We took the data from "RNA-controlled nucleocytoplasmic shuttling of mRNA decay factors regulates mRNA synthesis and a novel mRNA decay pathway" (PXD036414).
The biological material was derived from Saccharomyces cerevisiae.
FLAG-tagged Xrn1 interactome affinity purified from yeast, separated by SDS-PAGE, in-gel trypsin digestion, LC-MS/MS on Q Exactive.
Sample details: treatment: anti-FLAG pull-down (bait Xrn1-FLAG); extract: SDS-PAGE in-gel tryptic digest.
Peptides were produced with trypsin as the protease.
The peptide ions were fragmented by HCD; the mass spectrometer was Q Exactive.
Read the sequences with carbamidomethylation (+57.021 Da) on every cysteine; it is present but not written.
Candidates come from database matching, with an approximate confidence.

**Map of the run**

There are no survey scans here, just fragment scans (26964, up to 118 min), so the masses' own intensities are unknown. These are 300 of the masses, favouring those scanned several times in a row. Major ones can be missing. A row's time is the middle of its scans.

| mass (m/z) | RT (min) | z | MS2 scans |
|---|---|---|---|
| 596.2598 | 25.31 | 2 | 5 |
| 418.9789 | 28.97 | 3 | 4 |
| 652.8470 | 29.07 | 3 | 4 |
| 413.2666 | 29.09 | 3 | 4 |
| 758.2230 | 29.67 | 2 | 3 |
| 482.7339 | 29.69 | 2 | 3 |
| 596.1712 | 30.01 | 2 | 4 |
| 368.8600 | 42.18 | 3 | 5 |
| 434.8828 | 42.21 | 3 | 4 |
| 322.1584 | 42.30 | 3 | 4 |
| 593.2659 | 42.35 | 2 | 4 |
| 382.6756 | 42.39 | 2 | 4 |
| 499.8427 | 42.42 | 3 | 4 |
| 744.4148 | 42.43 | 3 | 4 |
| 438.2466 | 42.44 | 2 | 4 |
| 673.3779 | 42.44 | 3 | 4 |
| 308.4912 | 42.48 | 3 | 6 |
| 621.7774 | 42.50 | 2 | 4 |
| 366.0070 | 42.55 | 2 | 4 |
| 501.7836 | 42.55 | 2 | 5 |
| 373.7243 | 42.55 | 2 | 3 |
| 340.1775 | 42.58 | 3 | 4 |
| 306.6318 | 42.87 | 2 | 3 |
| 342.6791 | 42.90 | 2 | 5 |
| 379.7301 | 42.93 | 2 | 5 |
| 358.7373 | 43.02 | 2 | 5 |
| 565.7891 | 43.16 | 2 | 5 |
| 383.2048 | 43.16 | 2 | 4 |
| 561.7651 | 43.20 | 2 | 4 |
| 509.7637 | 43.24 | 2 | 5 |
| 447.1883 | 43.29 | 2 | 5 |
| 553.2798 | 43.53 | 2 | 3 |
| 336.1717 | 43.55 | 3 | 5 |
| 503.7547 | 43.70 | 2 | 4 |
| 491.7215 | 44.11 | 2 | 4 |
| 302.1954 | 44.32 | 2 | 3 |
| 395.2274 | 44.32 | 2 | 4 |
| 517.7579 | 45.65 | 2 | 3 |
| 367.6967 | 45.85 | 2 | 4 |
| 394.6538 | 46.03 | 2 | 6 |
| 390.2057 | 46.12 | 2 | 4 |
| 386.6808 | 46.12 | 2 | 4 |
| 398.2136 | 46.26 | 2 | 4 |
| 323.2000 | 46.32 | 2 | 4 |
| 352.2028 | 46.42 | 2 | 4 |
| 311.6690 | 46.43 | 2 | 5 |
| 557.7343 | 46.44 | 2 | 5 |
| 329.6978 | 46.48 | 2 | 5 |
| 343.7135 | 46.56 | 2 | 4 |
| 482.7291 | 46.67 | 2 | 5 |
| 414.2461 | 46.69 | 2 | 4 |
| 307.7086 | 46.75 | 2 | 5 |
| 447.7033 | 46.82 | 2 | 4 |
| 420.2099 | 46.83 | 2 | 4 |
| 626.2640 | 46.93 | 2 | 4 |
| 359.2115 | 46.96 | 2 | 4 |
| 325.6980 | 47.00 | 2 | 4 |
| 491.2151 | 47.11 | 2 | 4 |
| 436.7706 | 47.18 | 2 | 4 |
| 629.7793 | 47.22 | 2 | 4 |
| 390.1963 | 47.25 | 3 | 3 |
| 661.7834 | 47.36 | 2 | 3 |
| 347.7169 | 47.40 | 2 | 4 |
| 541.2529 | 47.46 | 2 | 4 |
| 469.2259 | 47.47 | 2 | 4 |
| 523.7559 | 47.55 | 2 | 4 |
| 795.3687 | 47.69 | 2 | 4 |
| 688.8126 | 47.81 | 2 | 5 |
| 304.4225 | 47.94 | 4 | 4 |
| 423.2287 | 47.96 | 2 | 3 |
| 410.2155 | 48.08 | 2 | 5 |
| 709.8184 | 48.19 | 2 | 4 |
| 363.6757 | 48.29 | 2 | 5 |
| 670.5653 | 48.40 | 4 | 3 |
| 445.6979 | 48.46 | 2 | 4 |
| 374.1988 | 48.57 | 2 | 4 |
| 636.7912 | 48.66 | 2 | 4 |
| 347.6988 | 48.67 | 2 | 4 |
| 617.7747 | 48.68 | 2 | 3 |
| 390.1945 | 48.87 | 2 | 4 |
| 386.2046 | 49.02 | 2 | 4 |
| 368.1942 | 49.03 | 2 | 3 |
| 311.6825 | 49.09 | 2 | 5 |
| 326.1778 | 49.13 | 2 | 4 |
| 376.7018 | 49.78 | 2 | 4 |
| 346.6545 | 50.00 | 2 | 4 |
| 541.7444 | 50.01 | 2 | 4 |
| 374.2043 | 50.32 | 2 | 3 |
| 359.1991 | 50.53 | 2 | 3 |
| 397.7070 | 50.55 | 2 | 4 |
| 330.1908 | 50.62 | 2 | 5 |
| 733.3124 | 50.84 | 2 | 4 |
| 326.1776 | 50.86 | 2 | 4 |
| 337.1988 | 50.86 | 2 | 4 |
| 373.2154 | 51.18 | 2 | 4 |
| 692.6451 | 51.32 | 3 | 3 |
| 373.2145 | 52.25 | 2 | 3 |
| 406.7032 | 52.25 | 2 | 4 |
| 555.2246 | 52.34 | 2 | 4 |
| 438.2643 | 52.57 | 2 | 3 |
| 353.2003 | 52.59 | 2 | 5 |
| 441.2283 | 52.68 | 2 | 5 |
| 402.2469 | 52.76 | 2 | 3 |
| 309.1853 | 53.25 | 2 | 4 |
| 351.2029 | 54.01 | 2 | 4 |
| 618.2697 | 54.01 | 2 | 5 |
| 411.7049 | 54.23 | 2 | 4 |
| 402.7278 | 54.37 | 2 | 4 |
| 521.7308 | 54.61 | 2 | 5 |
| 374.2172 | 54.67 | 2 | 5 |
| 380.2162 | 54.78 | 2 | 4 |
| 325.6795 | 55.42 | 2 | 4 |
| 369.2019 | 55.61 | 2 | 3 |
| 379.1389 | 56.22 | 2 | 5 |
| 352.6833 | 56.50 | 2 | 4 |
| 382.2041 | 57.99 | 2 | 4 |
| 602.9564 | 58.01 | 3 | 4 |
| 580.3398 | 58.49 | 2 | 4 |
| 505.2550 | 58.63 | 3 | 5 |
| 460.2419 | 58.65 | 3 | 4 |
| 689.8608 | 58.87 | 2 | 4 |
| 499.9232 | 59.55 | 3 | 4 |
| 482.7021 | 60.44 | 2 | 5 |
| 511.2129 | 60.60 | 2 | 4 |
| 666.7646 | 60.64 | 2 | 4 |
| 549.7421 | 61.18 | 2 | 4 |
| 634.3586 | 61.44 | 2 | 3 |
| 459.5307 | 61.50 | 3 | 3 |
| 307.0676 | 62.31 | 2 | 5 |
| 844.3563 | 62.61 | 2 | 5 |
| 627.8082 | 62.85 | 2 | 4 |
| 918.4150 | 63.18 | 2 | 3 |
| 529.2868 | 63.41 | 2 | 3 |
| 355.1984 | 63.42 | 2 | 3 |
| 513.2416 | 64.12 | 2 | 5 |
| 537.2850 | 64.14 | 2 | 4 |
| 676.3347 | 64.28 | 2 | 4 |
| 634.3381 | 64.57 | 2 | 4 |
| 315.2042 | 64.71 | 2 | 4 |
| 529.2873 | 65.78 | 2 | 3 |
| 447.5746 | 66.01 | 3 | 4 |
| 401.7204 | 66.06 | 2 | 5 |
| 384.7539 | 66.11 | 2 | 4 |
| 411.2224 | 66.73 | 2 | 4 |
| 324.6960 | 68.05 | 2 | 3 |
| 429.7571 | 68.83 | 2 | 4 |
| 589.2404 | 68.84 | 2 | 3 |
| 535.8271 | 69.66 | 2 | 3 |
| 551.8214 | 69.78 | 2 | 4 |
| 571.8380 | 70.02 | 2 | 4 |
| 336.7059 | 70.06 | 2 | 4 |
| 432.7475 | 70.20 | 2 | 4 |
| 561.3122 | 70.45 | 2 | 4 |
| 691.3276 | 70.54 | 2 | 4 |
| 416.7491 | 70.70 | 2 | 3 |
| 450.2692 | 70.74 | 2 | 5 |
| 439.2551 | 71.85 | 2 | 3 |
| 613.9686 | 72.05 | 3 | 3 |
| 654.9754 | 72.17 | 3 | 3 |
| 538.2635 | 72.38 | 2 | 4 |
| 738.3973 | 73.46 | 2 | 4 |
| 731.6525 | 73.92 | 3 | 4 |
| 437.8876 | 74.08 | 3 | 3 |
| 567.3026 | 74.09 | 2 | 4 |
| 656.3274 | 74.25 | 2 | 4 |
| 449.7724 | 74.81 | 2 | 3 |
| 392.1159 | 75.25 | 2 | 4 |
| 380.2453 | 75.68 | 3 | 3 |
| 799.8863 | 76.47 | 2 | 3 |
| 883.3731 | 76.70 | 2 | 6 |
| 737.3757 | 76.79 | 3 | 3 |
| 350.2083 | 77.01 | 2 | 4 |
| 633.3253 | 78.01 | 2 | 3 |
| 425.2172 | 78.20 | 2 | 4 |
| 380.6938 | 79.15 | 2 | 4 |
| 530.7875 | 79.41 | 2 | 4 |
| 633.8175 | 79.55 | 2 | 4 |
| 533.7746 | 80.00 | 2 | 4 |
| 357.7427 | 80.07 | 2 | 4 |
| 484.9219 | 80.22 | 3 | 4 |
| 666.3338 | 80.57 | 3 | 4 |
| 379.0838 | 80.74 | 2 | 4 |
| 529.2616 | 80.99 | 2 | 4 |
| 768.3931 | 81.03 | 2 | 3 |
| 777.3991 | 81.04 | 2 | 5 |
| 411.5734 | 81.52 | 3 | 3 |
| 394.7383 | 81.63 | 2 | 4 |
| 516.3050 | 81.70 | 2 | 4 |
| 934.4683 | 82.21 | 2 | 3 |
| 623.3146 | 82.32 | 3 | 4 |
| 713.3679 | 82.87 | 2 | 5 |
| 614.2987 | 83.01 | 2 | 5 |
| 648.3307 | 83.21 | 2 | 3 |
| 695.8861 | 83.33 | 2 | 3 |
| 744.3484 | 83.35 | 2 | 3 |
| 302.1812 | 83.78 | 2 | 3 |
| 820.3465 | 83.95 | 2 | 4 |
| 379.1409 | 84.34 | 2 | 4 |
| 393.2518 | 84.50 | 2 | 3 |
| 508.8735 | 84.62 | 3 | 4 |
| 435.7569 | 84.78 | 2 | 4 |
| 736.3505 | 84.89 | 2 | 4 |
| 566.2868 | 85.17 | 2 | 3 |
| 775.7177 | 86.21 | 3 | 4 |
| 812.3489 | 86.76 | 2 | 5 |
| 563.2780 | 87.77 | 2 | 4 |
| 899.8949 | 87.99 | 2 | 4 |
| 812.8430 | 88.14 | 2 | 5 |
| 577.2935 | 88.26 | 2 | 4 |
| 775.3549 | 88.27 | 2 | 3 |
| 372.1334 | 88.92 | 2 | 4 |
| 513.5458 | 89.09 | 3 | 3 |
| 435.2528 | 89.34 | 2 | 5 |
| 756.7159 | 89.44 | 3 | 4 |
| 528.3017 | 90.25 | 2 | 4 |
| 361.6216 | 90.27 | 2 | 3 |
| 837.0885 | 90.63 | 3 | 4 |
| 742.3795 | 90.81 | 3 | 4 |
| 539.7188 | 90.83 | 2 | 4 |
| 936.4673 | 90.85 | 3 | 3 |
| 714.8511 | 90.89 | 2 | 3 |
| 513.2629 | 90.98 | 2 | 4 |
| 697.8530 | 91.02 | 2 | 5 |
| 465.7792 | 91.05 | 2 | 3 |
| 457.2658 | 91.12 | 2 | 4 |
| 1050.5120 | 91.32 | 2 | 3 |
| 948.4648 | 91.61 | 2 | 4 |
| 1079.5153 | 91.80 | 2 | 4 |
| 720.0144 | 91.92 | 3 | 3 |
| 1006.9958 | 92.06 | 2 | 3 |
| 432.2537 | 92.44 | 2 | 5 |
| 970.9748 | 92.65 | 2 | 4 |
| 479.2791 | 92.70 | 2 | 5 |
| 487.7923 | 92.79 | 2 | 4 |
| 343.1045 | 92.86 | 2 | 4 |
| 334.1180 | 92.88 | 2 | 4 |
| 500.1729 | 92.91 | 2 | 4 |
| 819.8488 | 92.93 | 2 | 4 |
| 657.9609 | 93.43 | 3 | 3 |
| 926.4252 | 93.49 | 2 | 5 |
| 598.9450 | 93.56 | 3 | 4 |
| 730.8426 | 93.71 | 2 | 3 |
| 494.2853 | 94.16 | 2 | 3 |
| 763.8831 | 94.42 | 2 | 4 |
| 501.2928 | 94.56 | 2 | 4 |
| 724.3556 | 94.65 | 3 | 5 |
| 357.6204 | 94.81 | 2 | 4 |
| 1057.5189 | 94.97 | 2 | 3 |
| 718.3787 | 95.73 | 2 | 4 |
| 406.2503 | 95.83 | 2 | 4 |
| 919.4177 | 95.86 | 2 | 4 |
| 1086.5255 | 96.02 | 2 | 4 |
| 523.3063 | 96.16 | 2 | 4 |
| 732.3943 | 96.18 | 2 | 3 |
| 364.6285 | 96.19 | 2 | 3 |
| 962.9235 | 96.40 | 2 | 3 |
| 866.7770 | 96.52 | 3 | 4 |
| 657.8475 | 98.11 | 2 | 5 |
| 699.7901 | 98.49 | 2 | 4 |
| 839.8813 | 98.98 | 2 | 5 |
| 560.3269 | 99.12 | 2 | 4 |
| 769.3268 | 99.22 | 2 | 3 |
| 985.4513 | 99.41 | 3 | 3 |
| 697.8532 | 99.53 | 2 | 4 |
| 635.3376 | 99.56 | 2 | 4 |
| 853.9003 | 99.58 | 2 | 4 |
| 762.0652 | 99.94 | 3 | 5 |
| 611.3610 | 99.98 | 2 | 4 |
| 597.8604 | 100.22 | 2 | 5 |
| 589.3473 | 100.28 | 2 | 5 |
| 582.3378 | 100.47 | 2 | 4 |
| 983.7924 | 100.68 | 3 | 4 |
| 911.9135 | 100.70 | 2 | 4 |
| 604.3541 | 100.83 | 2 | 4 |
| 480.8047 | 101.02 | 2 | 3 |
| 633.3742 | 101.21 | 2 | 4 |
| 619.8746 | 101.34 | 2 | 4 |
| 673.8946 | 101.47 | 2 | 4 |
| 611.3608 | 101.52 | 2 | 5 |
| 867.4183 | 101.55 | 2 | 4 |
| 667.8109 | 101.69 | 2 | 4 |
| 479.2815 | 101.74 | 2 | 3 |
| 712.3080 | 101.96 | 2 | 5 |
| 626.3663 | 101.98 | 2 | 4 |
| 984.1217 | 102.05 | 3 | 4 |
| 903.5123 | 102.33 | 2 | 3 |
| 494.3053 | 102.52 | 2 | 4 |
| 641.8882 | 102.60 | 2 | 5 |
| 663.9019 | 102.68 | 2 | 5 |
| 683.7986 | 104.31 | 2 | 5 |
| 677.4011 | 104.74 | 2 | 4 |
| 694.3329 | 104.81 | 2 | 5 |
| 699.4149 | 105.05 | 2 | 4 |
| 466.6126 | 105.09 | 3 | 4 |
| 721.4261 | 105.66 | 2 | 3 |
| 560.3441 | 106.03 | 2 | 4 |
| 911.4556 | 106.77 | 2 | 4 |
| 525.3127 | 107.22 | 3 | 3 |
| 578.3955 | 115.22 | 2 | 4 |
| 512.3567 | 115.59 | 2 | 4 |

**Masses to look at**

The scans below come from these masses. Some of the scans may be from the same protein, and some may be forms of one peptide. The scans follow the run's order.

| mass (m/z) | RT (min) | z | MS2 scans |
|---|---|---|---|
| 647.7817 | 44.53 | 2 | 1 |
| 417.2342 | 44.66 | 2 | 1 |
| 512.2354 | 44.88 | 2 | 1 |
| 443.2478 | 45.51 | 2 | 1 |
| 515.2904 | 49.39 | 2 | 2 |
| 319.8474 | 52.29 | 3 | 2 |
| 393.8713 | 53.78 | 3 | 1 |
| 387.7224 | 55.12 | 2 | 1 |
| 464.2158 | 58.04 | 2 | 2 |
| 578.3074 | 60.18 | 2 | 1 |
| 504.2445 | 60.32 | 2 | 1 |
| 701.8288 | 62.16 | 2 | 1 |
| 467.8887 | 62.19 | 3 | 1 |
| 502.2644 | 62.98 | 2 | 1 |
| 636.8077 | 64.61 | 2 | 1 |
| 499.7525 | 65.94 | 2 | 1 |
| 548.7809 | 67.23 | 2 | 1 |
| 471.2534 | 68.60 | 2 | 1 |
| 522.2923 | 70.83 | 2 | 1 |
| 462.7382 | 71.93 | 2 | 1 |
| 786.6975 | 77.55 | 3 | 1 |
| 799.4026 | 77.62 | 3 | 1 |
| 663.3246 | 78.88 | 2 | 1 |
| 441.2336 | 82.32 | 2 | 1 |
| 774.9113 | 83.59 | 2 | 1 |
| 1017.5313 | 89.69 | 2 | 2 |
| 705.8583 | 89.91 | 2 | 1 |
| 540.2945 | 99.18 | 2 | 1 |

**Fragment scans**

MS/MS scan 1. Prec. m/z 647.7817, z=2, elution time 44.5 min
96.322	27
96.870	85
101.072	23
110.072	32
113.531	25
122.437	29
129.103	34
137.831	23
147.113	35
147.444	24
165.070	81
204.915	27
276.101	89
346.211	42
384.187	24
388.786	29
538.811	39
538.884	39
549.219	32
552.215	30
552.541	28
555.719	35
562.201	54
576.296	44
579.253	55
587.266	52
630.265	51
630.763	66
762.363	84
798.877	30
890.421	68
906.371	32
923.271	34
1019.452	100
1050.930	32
Explained peaks:
147.11  y1 +K
346.21  y3 +AQ
576.30  y5 +TE
762.36  y7 +DA
890.42  y8 +Q
1019.45  y9 +E
276.10  b2 +M(+15.99)Q
129.10  y1-H2O
101.07  immonium Q
Best hit: M(+15.99)QEQDATEAQK - confident
Protein: rRNA-processing protein EBP2 (EBP2, P36049)

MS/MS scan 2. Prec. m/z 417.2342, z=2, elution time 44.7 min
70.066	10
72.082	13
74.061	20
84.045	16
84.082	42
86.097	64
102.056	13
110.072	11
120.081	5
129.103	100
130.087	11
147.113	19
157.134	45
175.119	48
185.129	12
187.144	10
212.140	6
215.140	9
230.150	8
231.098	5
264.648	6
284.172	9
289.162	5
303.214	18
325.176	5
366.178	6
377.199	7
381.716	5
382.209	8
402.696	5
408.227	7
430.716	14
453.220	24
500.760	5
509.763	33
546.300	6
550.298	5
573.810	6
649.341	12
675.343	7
Explained peaks:
147.11  y1 +K
284.17  y2 +H
649.34  y5 +DHL
325.18  y5^2
381.72  y6^2 +I
185.13  b2 +AI
550.30  b5 +DHL
129.10  y1-H2O
130.09  y1-NH3
157.13  a2
408.23  prec-H2O^2
366.18  internal IDH
84.08  immonium K-NH3
86.10  immonium L/I
110.07  immonium H
Best hit: AIDHLHK - confident
Protein: Anaphase-promoting complex subunit CDC16 (CDC16, P09798)

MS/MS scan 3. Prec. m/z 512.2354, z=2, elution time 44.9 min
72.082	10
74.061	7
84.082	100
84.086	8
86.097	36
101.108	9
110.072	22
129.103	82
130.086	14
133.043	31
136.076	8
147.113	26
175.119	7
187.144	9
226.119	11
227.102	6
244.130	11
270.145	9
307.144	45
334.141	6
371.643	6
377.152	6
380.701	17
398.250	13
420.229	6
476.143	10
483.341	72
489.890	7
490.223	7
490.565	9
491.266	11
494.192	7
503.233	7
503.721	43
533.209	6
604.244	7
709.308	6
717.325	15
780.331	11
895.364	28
Explained peaks:
147.11  y1 +K
307.14  y2 +C
420.23  y3 +I
491.27  y4 +A
780.33  y6 +CE
895.36  y7 +D
244.13  b2 +KD
533.21  b4 +CE
604.24  b5 +A
717.33  b6 +I
129.10  y1-H2O
130.09  y1-NH3
226.12  b2-H2O
227.10  b2-NH3
101.11  a1
503.23  prec-H2O^2
503.72  prec-NH3^2
476.14  internal DCEA
84.08  immonium K-NH3
86.10  immonium L/I
133.04  immonium C(cam)
Best hit: KDCEAICK - confident
Protein: Homocitrate synthase, mitochondrial (LYS21, Q12122) (or a close relative)

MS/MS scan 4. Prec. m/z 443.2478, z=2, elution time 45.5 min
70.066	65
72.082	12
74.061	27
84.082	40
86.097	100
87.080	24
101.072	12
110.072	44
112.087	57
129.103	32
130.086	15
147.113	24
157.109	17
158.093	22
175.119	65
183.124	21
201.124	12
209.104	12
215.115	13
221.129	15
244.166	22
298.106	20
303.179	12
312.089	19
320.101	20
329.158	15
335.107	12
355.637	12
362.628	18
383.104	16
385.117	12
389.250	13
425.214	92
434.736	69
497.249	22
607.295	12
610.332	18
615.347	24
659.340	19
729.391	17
Explained peaks:
175.12  y1 +R
389.25  y3 +LT
615.35  y5 +PE
729.39  y6 +N
497.25  b4
610.33  b5 +L
157.11  y1-H2O
158.09  y1-NH3
434.74  prec-NH3^2
70.07  immonium P
74.06  immonium T
86.10  immonium L/I
112.09  immonium R-NH3
Best hit: RNPELTR - confident
Protein: FK506-binding protein 4 (FPR4, Q06205)

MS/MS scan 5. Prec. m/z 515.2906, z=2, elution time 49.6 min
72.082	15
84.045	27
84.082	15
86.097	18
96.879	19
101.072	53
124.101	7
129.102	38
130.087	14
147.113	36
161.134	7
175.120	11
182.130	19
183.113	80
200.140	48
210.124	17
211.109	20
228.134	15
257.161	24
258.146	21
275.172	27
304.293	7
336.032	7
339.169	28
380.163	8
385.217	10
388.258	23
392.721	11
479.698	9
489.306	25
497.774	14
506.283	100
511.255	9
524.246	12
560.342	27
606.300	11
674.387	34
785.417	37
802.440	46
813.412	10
Explained peaks:
147.11  y1 +K
275.17  y2 +Q
388.26  y3 +L
489.31  y4 +T
560.34  y5 +A
674.39  y6 +N
802.44  y7 +Q
228.13  b2 +QV
129.10  y1-H2O
130.09  y1-NH3
257.16  y2-H2O
258.15  y2-NH3
785.42  y7-NH3
392.72  y7-H2O^2
210.12  b2-H2O
211.11  b2-NH3
339.17  b3-NH3
524.25  b5-NH3
101.07  a1
200.14  a2
506.28  prec-H2O^2
72.08  immonium V
84.05  immonium Q-NH3
84.08  immonium K-NH3
86.10  immonium L/I
Best hit: QVQNATLQK - confident
Protein: rRNA-processing protein EBP2 (EBP2, P36049)

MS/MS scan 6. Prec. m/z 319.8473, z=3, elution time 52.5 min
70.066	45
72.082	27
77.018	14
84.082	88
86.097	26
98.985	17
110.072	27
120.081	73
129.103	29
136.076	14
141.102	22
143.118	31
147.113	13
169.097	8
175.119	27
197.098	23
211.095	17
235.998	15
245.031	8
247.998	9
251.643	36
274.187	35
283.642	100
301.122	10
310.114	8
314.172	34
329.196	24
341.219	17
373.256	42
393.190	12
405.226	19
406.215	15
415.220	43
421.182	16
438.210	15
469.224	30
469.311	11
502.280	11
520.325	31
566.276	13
Explained peaks:
175.12  y1 +R
274.19  y2 +V
373.26  y3 +V
520.33  y4 +F
329.20  y5^2 +H
415.22  y7^2 +GD
438.21  b4
406.22  y7-H2O^2
169.10  b2-NH3
421.18  b4-NH3
211.10  b4-NH3^2
314.17  prec-NH3^3
310.11  internal GDH
72.08  immonium V
84.08  immonium K-NH3
110.07  immonium H
120.08  immonium F
Best hit: KGDHFVVR - confident
Protein: Cell division control protein 48 (CDC48, P25694)

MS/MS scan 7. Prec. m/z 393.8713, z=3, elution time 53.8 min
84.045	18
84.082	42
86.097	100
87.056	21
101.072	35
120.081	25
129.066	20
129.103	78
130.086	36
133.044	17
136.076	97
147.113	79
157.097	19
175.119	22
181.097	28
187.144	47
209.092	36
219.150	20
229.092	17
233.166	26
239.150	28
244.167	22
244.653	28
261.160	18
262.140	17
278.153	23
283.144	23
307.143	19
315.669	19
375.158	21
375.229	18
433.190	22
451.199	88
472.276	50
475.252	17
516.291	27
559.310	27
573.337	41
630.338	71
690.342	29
Explained peaks:
147.11  y1 +K
307.14  y2 +C
451.20  y4 +GS
516.29  b4
630.34  b5 +N
315.67  b5^2
129.10  y1-H2O
130.09  y1-NH3
433.19  y4-H2O
239.15  b2-NH3
84.08  immonium K-NH3
87.06  immonium N
133.04  immonium C(cam)
136.08  immonium Y
Best hit: VRPYNVGSCK - confident
Protein: DNA replication licensing factor MCM4 (MCM4, P30665)

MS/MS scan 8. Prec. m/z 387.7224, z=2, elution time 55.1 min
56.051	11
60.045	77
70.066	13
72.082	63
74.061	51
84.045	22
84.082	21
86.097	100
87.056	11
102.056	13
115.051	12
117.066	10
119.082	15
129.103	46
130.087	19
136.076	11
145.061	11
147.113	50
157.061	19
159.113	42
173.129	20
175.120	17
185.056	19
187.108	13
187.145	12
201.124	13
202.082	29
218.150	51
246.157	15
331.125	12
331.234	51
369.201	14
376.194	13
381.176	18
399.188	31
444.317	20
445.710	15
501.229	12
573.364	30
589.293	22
Explained peaks:
147.11  y1 +K
218.15  y2 +A
331.23  y3 +L
444.32  y4 +I
573.36  y5 +E
202.08  b2 +SN
331.13  b3 +E
129.10  y1-H2O
130.09  y1-NH3
201.12  y2-NH3
185.06  b2-NH3
60.05  a1
84.05  immonium E-H2O
84.08  immonium K-NH3
86.10  immonium L/I
87.06  immonium N
102.06  immonium E
Best hit: SNEILAK - confident
Protein: Anaphase-promoting complex subunit CDC16 (CDC16, P09798)

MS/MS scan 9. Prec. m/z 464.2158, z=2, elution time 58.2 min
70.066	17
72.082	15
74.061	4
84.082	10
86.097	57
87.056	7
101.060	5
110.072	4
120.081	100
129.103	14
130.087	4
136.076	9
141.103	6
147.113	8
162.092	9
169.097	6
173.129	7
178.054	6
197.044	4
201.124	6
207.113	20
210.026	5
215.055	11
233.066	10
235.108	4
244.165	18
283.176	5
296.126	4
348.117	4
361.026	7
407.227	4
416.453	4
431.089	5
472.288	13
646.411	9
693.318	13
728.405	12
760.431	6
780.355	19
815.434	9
Explained peaks:
147.11  y1 +K
244.17  y2 +P
407.23  y3 +Y
693.32  y6 +GND
780.36  y7 +S
235.11  b2 +FS
129.10  y1-H2O
130.09  y1-NH3
207.11  a2
70.07  immonium P
84.08  immonium K-NH3
87.06  immonium N
120.08  immonium F
136.08  immonium Y
Best hit: FSGNDYPK - confident
Protein: U3 small nucleolar RNA-associated protein 8 (UTP8, P53276)

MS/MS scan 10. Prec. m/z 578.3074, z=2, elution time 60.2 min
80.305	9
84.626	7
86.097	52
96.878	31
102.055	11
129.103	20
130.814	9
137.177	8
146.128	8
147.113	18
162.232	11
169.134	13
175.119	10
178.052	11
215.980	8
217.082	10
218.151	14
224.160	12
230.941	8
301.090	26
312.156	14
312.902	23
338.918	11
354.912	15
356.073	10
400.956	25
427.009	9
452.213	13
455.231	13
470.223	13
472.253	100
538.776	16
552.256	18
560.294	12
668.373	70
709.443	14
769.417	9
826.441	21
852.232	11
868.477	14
Explained peaks:
147.11  y1 +K
472.25  y4 +PNN
668.37  y6 +PV
769.42  y7 +T
826.44  y8 +G
217.08  b2 +ES
129.10  y1-H2O
455.23  y4-NH3
312.16  b3-H2O
470.22  b5-H2O
102.06  a1
86.10  immonium L/I
Best hit: ESLGTPVPNNK - confident
Protein: DNA repair/transcription protein MET18/MMS19 (MET18, P40469)

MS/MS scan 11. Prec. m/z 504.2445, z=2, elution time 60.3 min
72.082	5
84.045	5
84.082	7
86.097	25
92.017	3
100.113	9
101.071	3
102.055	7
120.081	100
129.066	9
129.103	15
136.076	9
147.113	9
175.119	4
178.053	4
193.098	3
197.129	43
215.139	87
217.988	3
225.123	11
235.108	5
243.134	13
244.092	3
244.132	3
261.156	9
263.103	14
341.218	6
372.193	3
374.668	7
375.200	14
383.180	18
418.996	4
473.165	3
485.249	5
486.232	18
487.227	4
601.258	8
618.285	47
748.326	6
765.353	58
Explained peaks:
147.11  y1 +K
261.16  y2 +N
375.20  y3 +N
618.29  y5 +DQ
765.35  y6 +F
383.18  y6^2
243.13  b2 +EI
129.10  y1-H2O
244.13  y2-NH3
485.25  y4-H2O
486.23  y4-NH3
601.26  y5-NH3
748.33  y6-NH3
374.67  y6-NH3^2
225.12  b2-H2O
372.19  b3-H2O
102.06  a1
215.14  a2
235.11  internal FD-CO
244.09  internal DQ
263.10  internal FD
84.05  immonium E-H2O
84.08  immonium K-NH3
86.10  immonium L/I
101.07  immonium Q
120.08  immonium F
Best hit: EIFDQNNK - confident
Protein: Anaphase-promoting complex subunit CDC16 (CDC16, P09798)

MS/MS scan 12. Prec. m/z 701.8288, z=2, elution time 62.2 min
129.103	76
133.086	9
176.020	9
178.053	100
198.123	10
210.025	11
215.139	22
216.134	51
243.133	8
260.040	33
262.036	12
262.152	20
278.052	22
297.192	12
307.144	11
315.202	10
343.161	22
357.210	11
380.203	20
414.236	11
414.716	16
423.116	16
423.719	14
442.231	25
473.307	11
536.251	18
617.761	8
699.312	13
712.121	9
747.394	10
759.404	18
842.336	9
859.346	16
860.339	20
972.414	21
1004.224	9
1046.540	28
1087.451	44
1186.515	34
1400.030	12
Explained peaks:
307.14  y2 +CK
536.25  y4 +TQ
699.31  y5 +Y
859.35  y6 +C
1087.45  y8 +DI
1186.52  y9 +V
216.13  b2 +SK
315.20  b3 +V
129.10  y1-H2O
198.12  b2-H2O
297.19  b3-H2O
Best hit: SKVDICYTQCK with an M+1 precursor - confident
Protein: Anaphase-promoting complex subunit CDC16 (CDC16, P09798)

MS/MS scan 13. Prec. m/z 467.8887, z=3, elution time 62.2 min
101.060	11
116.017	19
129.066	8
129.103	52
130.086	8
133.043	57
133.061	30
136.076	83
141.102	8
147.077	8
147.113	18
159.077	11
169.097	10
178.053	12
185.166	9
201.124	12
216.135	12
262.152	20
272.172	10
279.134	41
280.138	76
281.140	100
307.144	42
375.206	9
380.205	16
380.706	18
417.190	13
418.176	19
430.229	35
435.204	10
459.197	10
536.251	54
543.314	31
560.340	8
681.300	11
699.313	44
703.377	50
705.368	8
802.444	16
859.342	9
Explained peaks:
147.11  y1 +K
307.14  y2 +C
435.20  y3 +Q
536.25  y4 +T
699.31  y5 +Y
859.34  y6 +C
216.14  b2 +SK
430.23  b4 +VD
543.31  b5 +I
129.10  y1-H2O
130.09  y1-NH3
417.19  y3-H2O
418.18  y3-NH3
681.30  y5-H2O
133.04  immonium C(cam)
136.08  immonium Y
Best hit: SKVDICYTQCK - confident
Protein: Anaphase-promoting complex subunit CDC16 (CDC16, P09798)

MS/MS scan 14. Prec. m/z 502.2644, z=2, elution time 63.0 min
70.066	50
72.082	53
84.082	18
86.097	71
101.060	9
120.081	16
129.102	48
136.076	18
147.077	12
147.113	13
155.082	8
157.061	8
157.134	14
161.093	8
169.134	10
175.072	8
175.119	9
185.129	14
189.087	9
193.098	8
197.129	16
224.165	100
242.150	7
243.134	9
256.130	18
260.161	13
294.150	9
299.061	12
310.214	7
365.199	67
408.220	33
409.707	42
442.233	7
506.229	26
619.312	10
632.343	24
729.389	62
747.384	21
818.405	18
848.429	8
Explained peaks:
147.11  y1 +K
294.15  y2 +M(+15.99)
506.23  y4 +PD
619.31  y5 +I
408.22  y7^2 +PV
189.09  b2 +ST
129.10  y1-H2O
442.23  y4-CH4SO
161.09  a2
310.21  internal PVI
70.07  immonium P
72.08  immonium V
84.08  immonium K-NH3
86.10  immonium L/I
Best hit: STPVIPDM(+15.99)K - confident
Protein: DNA replication licensing factor MCM4 (MCM4, P30665)

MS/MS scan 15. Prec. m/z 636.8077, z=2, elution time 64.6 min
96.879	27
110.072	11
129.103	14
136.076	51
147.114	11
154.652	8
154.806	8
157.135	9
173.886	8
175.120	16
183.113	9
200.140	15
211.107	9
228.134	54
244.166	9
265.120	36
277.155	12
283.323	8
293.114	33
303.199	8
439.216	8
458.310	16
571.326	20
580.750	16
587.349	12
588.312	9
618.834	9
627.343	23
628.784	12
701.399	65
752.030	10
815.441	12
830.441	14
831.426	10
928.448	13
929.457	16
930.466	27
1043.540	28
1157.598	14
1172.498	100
Explained peaks: none
Best hit: not identified

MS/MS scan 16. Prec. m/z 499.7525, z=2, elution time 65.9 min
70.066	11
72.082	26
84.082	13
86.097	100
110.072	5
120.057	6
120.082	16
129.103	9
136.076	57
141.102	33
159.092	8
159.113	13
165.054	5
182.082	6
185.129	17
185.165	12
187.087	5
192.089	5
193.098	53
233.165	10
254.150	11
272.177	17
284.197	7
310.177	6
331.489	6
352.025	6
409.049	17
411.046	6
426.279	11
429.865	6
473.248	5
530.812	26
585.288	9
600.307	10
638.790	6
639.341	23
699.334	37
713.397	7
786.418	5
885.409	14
Explained peaks:
310.18  y2 +YK
585.29  y5 +SST
699.33  y6 +N
885.41  y7 +W
129.10  y1-H2O
272.18  a2
84.08  immonium K-NH3
86.10  immonium L/I
136.08  immonium Y
159.09  immonium W
Best hit: IWNSSTYK - confident
Protein: Coatomer subunit beta' (SEC27, P41811)

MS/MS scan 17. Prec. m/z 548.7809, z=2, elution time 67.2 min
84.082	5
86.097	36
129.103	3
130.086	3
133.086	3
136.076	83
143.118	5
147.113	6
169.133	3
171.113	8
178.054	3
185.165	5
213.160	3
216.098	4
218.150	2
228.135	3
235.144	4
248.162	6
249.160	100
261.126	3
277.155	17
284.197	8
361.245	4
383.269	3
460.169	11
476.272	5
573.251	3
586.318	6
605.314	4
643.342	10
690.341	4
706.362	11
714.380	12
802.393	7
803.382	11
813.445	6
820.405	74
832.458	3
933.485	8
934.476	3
Explained peaks:
147.11  y1 +K
248.16  y2 +T
361.25  y3 +I
476.27  y4 +D
605.31  y5 +E
706.36  y6 +T
820.41  y7 +N
933.49  y8 +I
277.16  b2 +YI
129.10  y1-H2O
130.09  y1-NH3
802.39  y7-H2O
803.38  y7-NH3
249.16  a2
216.10  internal NT
228.14  internal IN
460.17  internal NTED
84.08  immonium K-NH3
86.10  immonium L/I
136.08  immonium Y
Best hit: YINTEDITK - confident
Protein: Anaphase-promoting complex subunit CDC16 (CDC16, P09798)

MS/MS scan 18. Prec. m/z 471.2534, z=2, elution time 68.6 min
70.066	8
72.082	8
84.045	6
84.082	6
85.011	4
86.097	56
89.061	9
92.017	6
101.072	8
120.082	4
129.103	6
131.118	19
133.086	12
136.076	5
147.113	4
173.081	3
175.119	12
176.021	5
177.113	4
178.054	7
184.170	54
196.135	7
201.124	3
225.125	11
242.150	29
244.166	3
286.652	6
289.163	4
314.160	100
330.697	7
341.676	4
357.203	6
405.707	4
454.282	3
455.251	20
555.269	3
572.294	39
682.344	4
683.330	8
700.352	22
Explained peaks:
175.12  y1 +R
289.16  y2 +N
572.29  y4 +PW
286.65  y4^2
700.35  y5 +Q
242.15  b2 +LQ
555.27  y4-NH3
683.33  y5-NH3
225.13  b2-NH3
70.07  immonium P
84.05  immonium Q-NH3
86.10  immonium L/I
101.07  immonium Q
Best hit: LQQPWNR - confident
Protein: Anaphase-promoting complex subunit CDC16 (CDC16, P09798)

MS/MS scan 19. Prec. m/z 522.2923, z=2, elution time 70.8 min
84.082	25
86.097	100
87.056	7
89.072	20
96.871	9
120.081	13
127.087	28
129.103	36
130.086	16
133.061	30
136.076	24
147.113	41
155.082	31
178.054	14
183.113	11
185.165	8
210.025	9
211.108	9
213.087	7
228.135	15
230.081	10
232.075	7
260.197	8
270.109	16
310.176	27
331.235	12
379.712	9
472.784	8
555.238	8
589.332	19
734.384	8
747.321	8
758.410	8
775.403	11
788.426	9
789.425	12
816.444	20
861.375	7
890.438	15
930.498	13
Explained peaks:
147.11  y1 +K
260.20  y2 +I
331.24  y3 +A
816.44  y7
930.50  y8 +N
228.14  b2 +LN
129.10  y1-H2O
130.09  y1-NH3
211.11  b2-NH3
84.08  immonium K-NH3
86.10  immonium L/I
87.06  immonium N
Best hit: LNENEIAIK - confident
Protein: Anaphase-promoting complex subunit CDC16 (CDC16, P09798)

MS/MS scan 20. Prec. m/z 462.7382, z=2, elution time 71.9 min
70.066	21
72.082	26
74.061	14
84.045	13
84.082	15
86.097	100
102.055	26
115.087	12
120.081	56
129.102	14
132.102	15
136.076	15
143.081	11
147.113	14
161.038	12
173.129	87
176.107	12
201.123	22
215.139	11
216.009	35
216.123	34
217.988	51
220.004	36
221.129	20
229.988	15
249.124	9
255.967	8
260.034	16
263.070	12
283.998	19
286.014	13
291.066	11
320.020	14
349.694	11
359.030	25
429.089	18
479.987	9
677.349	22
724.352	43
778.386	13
Explained peaks:
147.11  y1 +K
724.35  y6
201.12  b2 +SL
129.10  y1-H2O
173.13  a2
84.05  immonium E-H2O
84.08  immonium K-NH3
86.10  immonium L/I
102.06  immonium E
136.08  immonium Y
Best hit: SLDELGYK - probable
Protein: Leu/Val/Ile amino-acid permease (BAP2, P38084)

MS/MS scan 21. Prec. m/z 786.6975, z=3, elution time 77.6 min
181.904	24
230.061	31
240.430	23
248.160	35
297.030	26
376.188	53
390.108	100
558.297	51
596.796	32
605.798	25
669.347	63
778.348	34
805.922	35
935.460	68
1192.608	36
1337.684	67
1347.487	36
Explained peaks:
1337.68  y11
669.35  y11^2
805.92  y14^2 +SSV
935.46  y17^2 +SGD
390.11  b3 +CND
Best hit: CNDVSGDSSVPVLHCNEVIEK - possible
Protein: U3 small nucleolar RNA-associated protein 8 (UTP8, P53276), if the peptide is right

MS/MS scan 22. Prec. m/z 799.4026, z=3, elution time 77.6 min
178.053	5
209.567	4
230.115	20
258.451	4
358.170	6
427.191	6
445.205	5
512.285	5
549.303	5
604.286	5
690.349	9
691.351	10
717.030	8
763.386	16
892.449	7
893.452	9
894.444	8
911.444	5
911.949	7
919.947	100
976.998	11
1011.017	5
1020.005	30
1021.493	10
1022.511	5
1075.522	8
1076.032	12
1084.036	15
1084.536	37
Explained peaks:
549.30  y8^2
763.39  y12^2
919.95  y15^2 +PTD
1020.01  y17^2 +SL
1084.04  y18^2 +Q
230.12  b2 +TQ
358.17  b3 +Q
445.21  b4 +S
911.44  y15-NH3^2
1075.52  y18-NH3^2
427.19  b4-H2O
911.95  y15-NH3^2 iso1
1076.03  y18-NH3^2 iso1
1084.54  y18^2 iso1
Best hit: TQQSLPTDAQNDRLQQPWNR - probable
Protein: Anaphase-promoting complex subunit CDC16 (CDC16, P09798)

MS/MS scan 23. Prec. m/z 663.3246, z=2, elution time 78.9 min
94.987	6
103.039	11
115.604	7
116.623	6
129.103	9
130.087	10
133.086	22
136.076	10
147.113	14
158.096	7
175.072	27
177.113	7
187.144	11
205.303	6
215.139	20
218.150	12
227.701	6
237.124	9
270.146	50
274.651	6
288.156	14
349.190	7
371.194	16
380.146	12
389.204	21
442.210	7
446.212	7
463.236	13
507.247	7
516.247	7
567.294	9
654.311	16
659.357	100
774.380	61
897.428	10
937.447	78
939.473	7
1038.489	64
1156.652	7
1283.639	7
Explained peaks:
147.11  y1 +K
218.15  y2 +A
349.19  y3 +M
463.24  y4 +N
659.36  y6 +PV
774.38  y7 +D
937.45  y8 +Y
1038.49  y9 +T
175.07  b2 +SS
288.16  b3 +L
389.20  b4 +T
129.10  y1-H2O
130.09  y1-NH3
446.21  y4-NH3
567.29  y10-H2O^2
270.15  b3-H2O
371.19  b4-H2O
187.14  internal LT-CO
215.14  internal LT
380.15  internal TYD
442.21  internal PVNM
136.08  immonium Y
Best hit: SSLTYDPVNMAK - confident
Protein: Anaphase-promoting complex subunit CDC16 (CDC16, P09798)

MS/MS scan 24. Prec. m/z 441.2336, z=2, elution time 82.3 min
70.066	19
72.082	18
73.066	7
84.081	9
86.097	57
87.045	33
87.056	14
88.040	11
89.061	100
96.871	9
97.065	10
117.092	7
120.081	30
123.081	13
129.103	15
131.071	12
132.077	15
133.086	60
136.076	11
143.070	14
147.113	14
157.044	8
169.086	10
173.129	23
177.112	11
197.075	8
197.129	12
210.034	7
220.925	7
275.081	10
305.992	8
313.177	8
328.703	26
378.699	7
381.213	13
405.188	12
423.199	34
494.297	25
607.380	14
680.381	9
Explained peaks:
147.11  y1 +K
381.21  y3 +SF
494.30  y4 +L
607.38  y5 +I
275.08  b2 +NC
129.10  y1-H2O
87.06  a1
84.08  immonium K-NH3
86.10  immonium L/I
120.08  immonium F
Best hit: NCILSFK - confident
Protein: tRNA (guanine-N(7)-)-methyltransferase non-catalytic subunit TRM82 (TRM82, Q03774)

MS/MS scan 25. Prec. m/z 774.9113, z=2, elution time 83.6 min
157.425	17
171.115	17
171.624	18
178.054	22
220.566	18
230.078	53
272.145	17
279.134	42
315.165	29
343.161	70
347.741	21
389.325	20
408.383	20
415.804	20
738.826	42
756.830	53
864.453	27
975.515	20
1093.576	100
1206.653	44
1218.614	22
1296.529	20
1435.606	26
Explained peaks:
1093.58  y10
1206.65  y11 +I
230.08  b3 +DGG
343.16  b4 +L
975.52  y9-NH3
315.17  a4
171.12  internal GL
Best hit: DGGLITQTTIISSDK - probable
Protein: Ribosome biogenesis protein MAK21 (MAK21, Q12176)

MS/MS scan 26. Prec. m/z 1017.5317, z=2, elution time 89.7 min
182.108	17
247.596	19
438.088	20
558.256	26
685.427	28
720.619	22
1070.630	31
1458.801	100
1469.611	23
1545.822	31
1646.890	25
Explained peaks:
685.43  y6
1070.63  y10
1458.80  y13 +PYQ
1545.82  y14 +S
1646.89  y15 +T
558.26  b6-H2O
Best hit: TNTATSPYQSLANSPLIQK - probable
Protein: Anaphase-promoting complex subunit CDC16 (CDC16, P09798)

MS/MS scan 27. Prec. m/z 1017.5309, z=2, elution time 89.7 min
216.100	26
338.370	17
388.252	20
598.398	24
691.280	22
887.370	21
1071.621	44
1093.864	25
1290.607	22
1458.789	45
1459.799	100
Explained peaks:
388.25  y3 +IQK
598.40  y5 +PL
1458.79  y13
216.10  b2 +TN
Best hit: TNTATSPYQSLANSPLIQK - possible
Protein: Anaphase-promoting complex subunit CDC16 (CDC16, P09798), if the peptide is right

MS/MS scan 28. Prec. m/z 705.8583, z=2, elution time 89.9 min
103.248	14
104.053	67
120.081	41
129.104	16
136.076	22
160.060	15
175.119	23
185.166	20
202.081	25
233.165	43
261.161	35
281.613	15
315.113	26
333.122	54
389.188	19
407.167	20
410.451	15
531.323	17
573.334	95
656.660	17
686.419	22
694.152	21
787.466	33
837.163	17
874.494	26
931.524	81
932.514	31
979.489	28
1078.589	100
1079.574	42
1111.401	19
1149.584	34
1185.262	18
Explained peaks:
175.12  y1 +R
573.33  y5
686.42  y6 +I
787.47  y7 +T
874.49  y8 +S
931.52  y9 +G
1078.59  y10 +F
202.08  b2 +NS
333.12  b3 +M
315.11  b3-H2O
104.05  immonium M
120.08  immonium F
Best hit: NSMFGSTIPSTLR - confident
Protein: Anaphase-promoting complex subunit CDC16 (CDC16, P09798)

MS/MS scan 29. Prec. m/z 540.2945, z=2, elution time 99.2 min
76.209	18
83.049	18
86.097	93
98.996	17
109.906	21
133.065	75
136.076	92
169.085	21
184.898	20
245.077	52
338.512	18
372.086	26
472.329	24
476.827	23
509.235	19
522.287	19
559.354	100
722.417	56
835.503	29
Explained peaks:
472.33  y4
559.35  y5 +S
722.42  y6 +Y
835.50  y7 +L
245.08  b2 +ED
86.10  immonium L/I
136.08  immonium Y
Best hit: EDLYSLLAR - confident
Protein: DNA replication licensing factor MCM4 (MCM4, P30665)

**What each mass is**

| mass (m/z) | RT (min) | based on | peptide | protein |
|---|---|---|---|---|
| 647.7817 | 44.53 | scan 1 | M(+15.99)QEQDATEAQK | EBP2 |
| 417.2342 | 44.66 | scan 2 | AIDHLHK | CDC16 |
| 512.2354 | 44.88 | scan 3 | KDCEAICK | LYS21 (or a close relative) |
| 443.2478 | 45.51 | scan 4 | RNPELTR | FPR4 |
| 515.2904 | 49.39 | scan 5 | QVQNATLQK | EBP2 |
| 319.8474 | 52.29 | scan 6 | KGDHFVVR | CDC48 |
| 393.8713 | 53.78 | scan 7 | VRPYNVGSCK | MCM4 |
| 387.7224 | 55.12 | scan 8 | SNEILAK | CDC16 |
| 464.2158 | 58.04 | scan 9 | FSGNDYPK | UTP8 |
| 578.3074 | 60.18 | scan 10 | ESLGTPVPNNK | MET18 |
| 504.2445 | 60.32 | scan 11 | EIFDQNNK | CDC16 |
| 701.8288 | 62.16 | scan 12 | SKVDICYTQCK with an M+1 precursor | CDC16 |
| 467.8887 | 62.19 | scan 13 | SKVDICYTQCK | CDC16 |
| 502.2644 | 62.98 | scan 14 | STPVIPDM(+15.99)K | MCM4 |
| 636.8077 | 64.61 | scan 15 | unlabelled | - |
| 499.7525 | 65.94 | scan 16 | IWNSSTYK | SEC27 |
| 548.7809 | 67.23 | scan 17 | YINTEDITK | CDC16 |
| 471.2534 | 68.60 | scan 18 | LQQPWNR | CDC16 |
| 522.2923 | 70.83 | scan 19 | LNENEIAIK | CDC16 |
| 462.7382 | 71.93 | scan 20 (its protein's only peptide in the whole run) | SLDELGYK | BAP2 (rests on one peptide) |
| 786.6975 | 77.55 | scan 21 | CNDVSGDSSVPVLHCNEVIEK (uncertain) | UTP8, if the peptide is right |
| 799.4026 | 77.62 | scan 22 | TQQSLPTDAQNDRLQQPWNR | CDC16 |
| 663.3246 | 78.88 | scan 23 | SSLTYDPVNMAK | CDC16 |
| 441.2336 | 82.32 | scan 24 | NCILSFK | TRM82 |
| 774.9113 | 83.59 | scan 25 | DGGLITQTTIISSDK | MAK21 |
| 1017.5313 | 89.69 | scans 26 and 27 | TNTATSPYQSLANSPLIQK | CDC16 |
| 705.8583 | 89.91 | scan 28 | NSMFGSTIPSTLR | CDC16 |
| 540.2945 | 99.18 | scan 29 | EDLYSLLAR | MCM4 |

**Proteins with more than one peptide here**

- Scans 1 and 5: 2 peptides of rRNA-processing protein EBP2 (EBP2, P36049). These scans cover residues 91-101 and 317-325 of its 427 residues.
- Scans 2, 8, 11, 12, 13, 17, 18, 19, 22, 23, 26 and 28: 11 peptides of Anaphase-promoting complex subunit CDC16 (CDC16, P09798). These scans cover residues 70-108, 147-159, 440-455, 468-478, 687-695, 727-733, 788-799 and 806-813 of its 840 residues. Scan 27 may belong here too.
- Scans 7, 14 and 29: 3 peptides of DNA replication licensing factor MCM4 (MCM4, P30665). These scans cover residues 303-312, 335-343 and 516-524 of its 933 residues.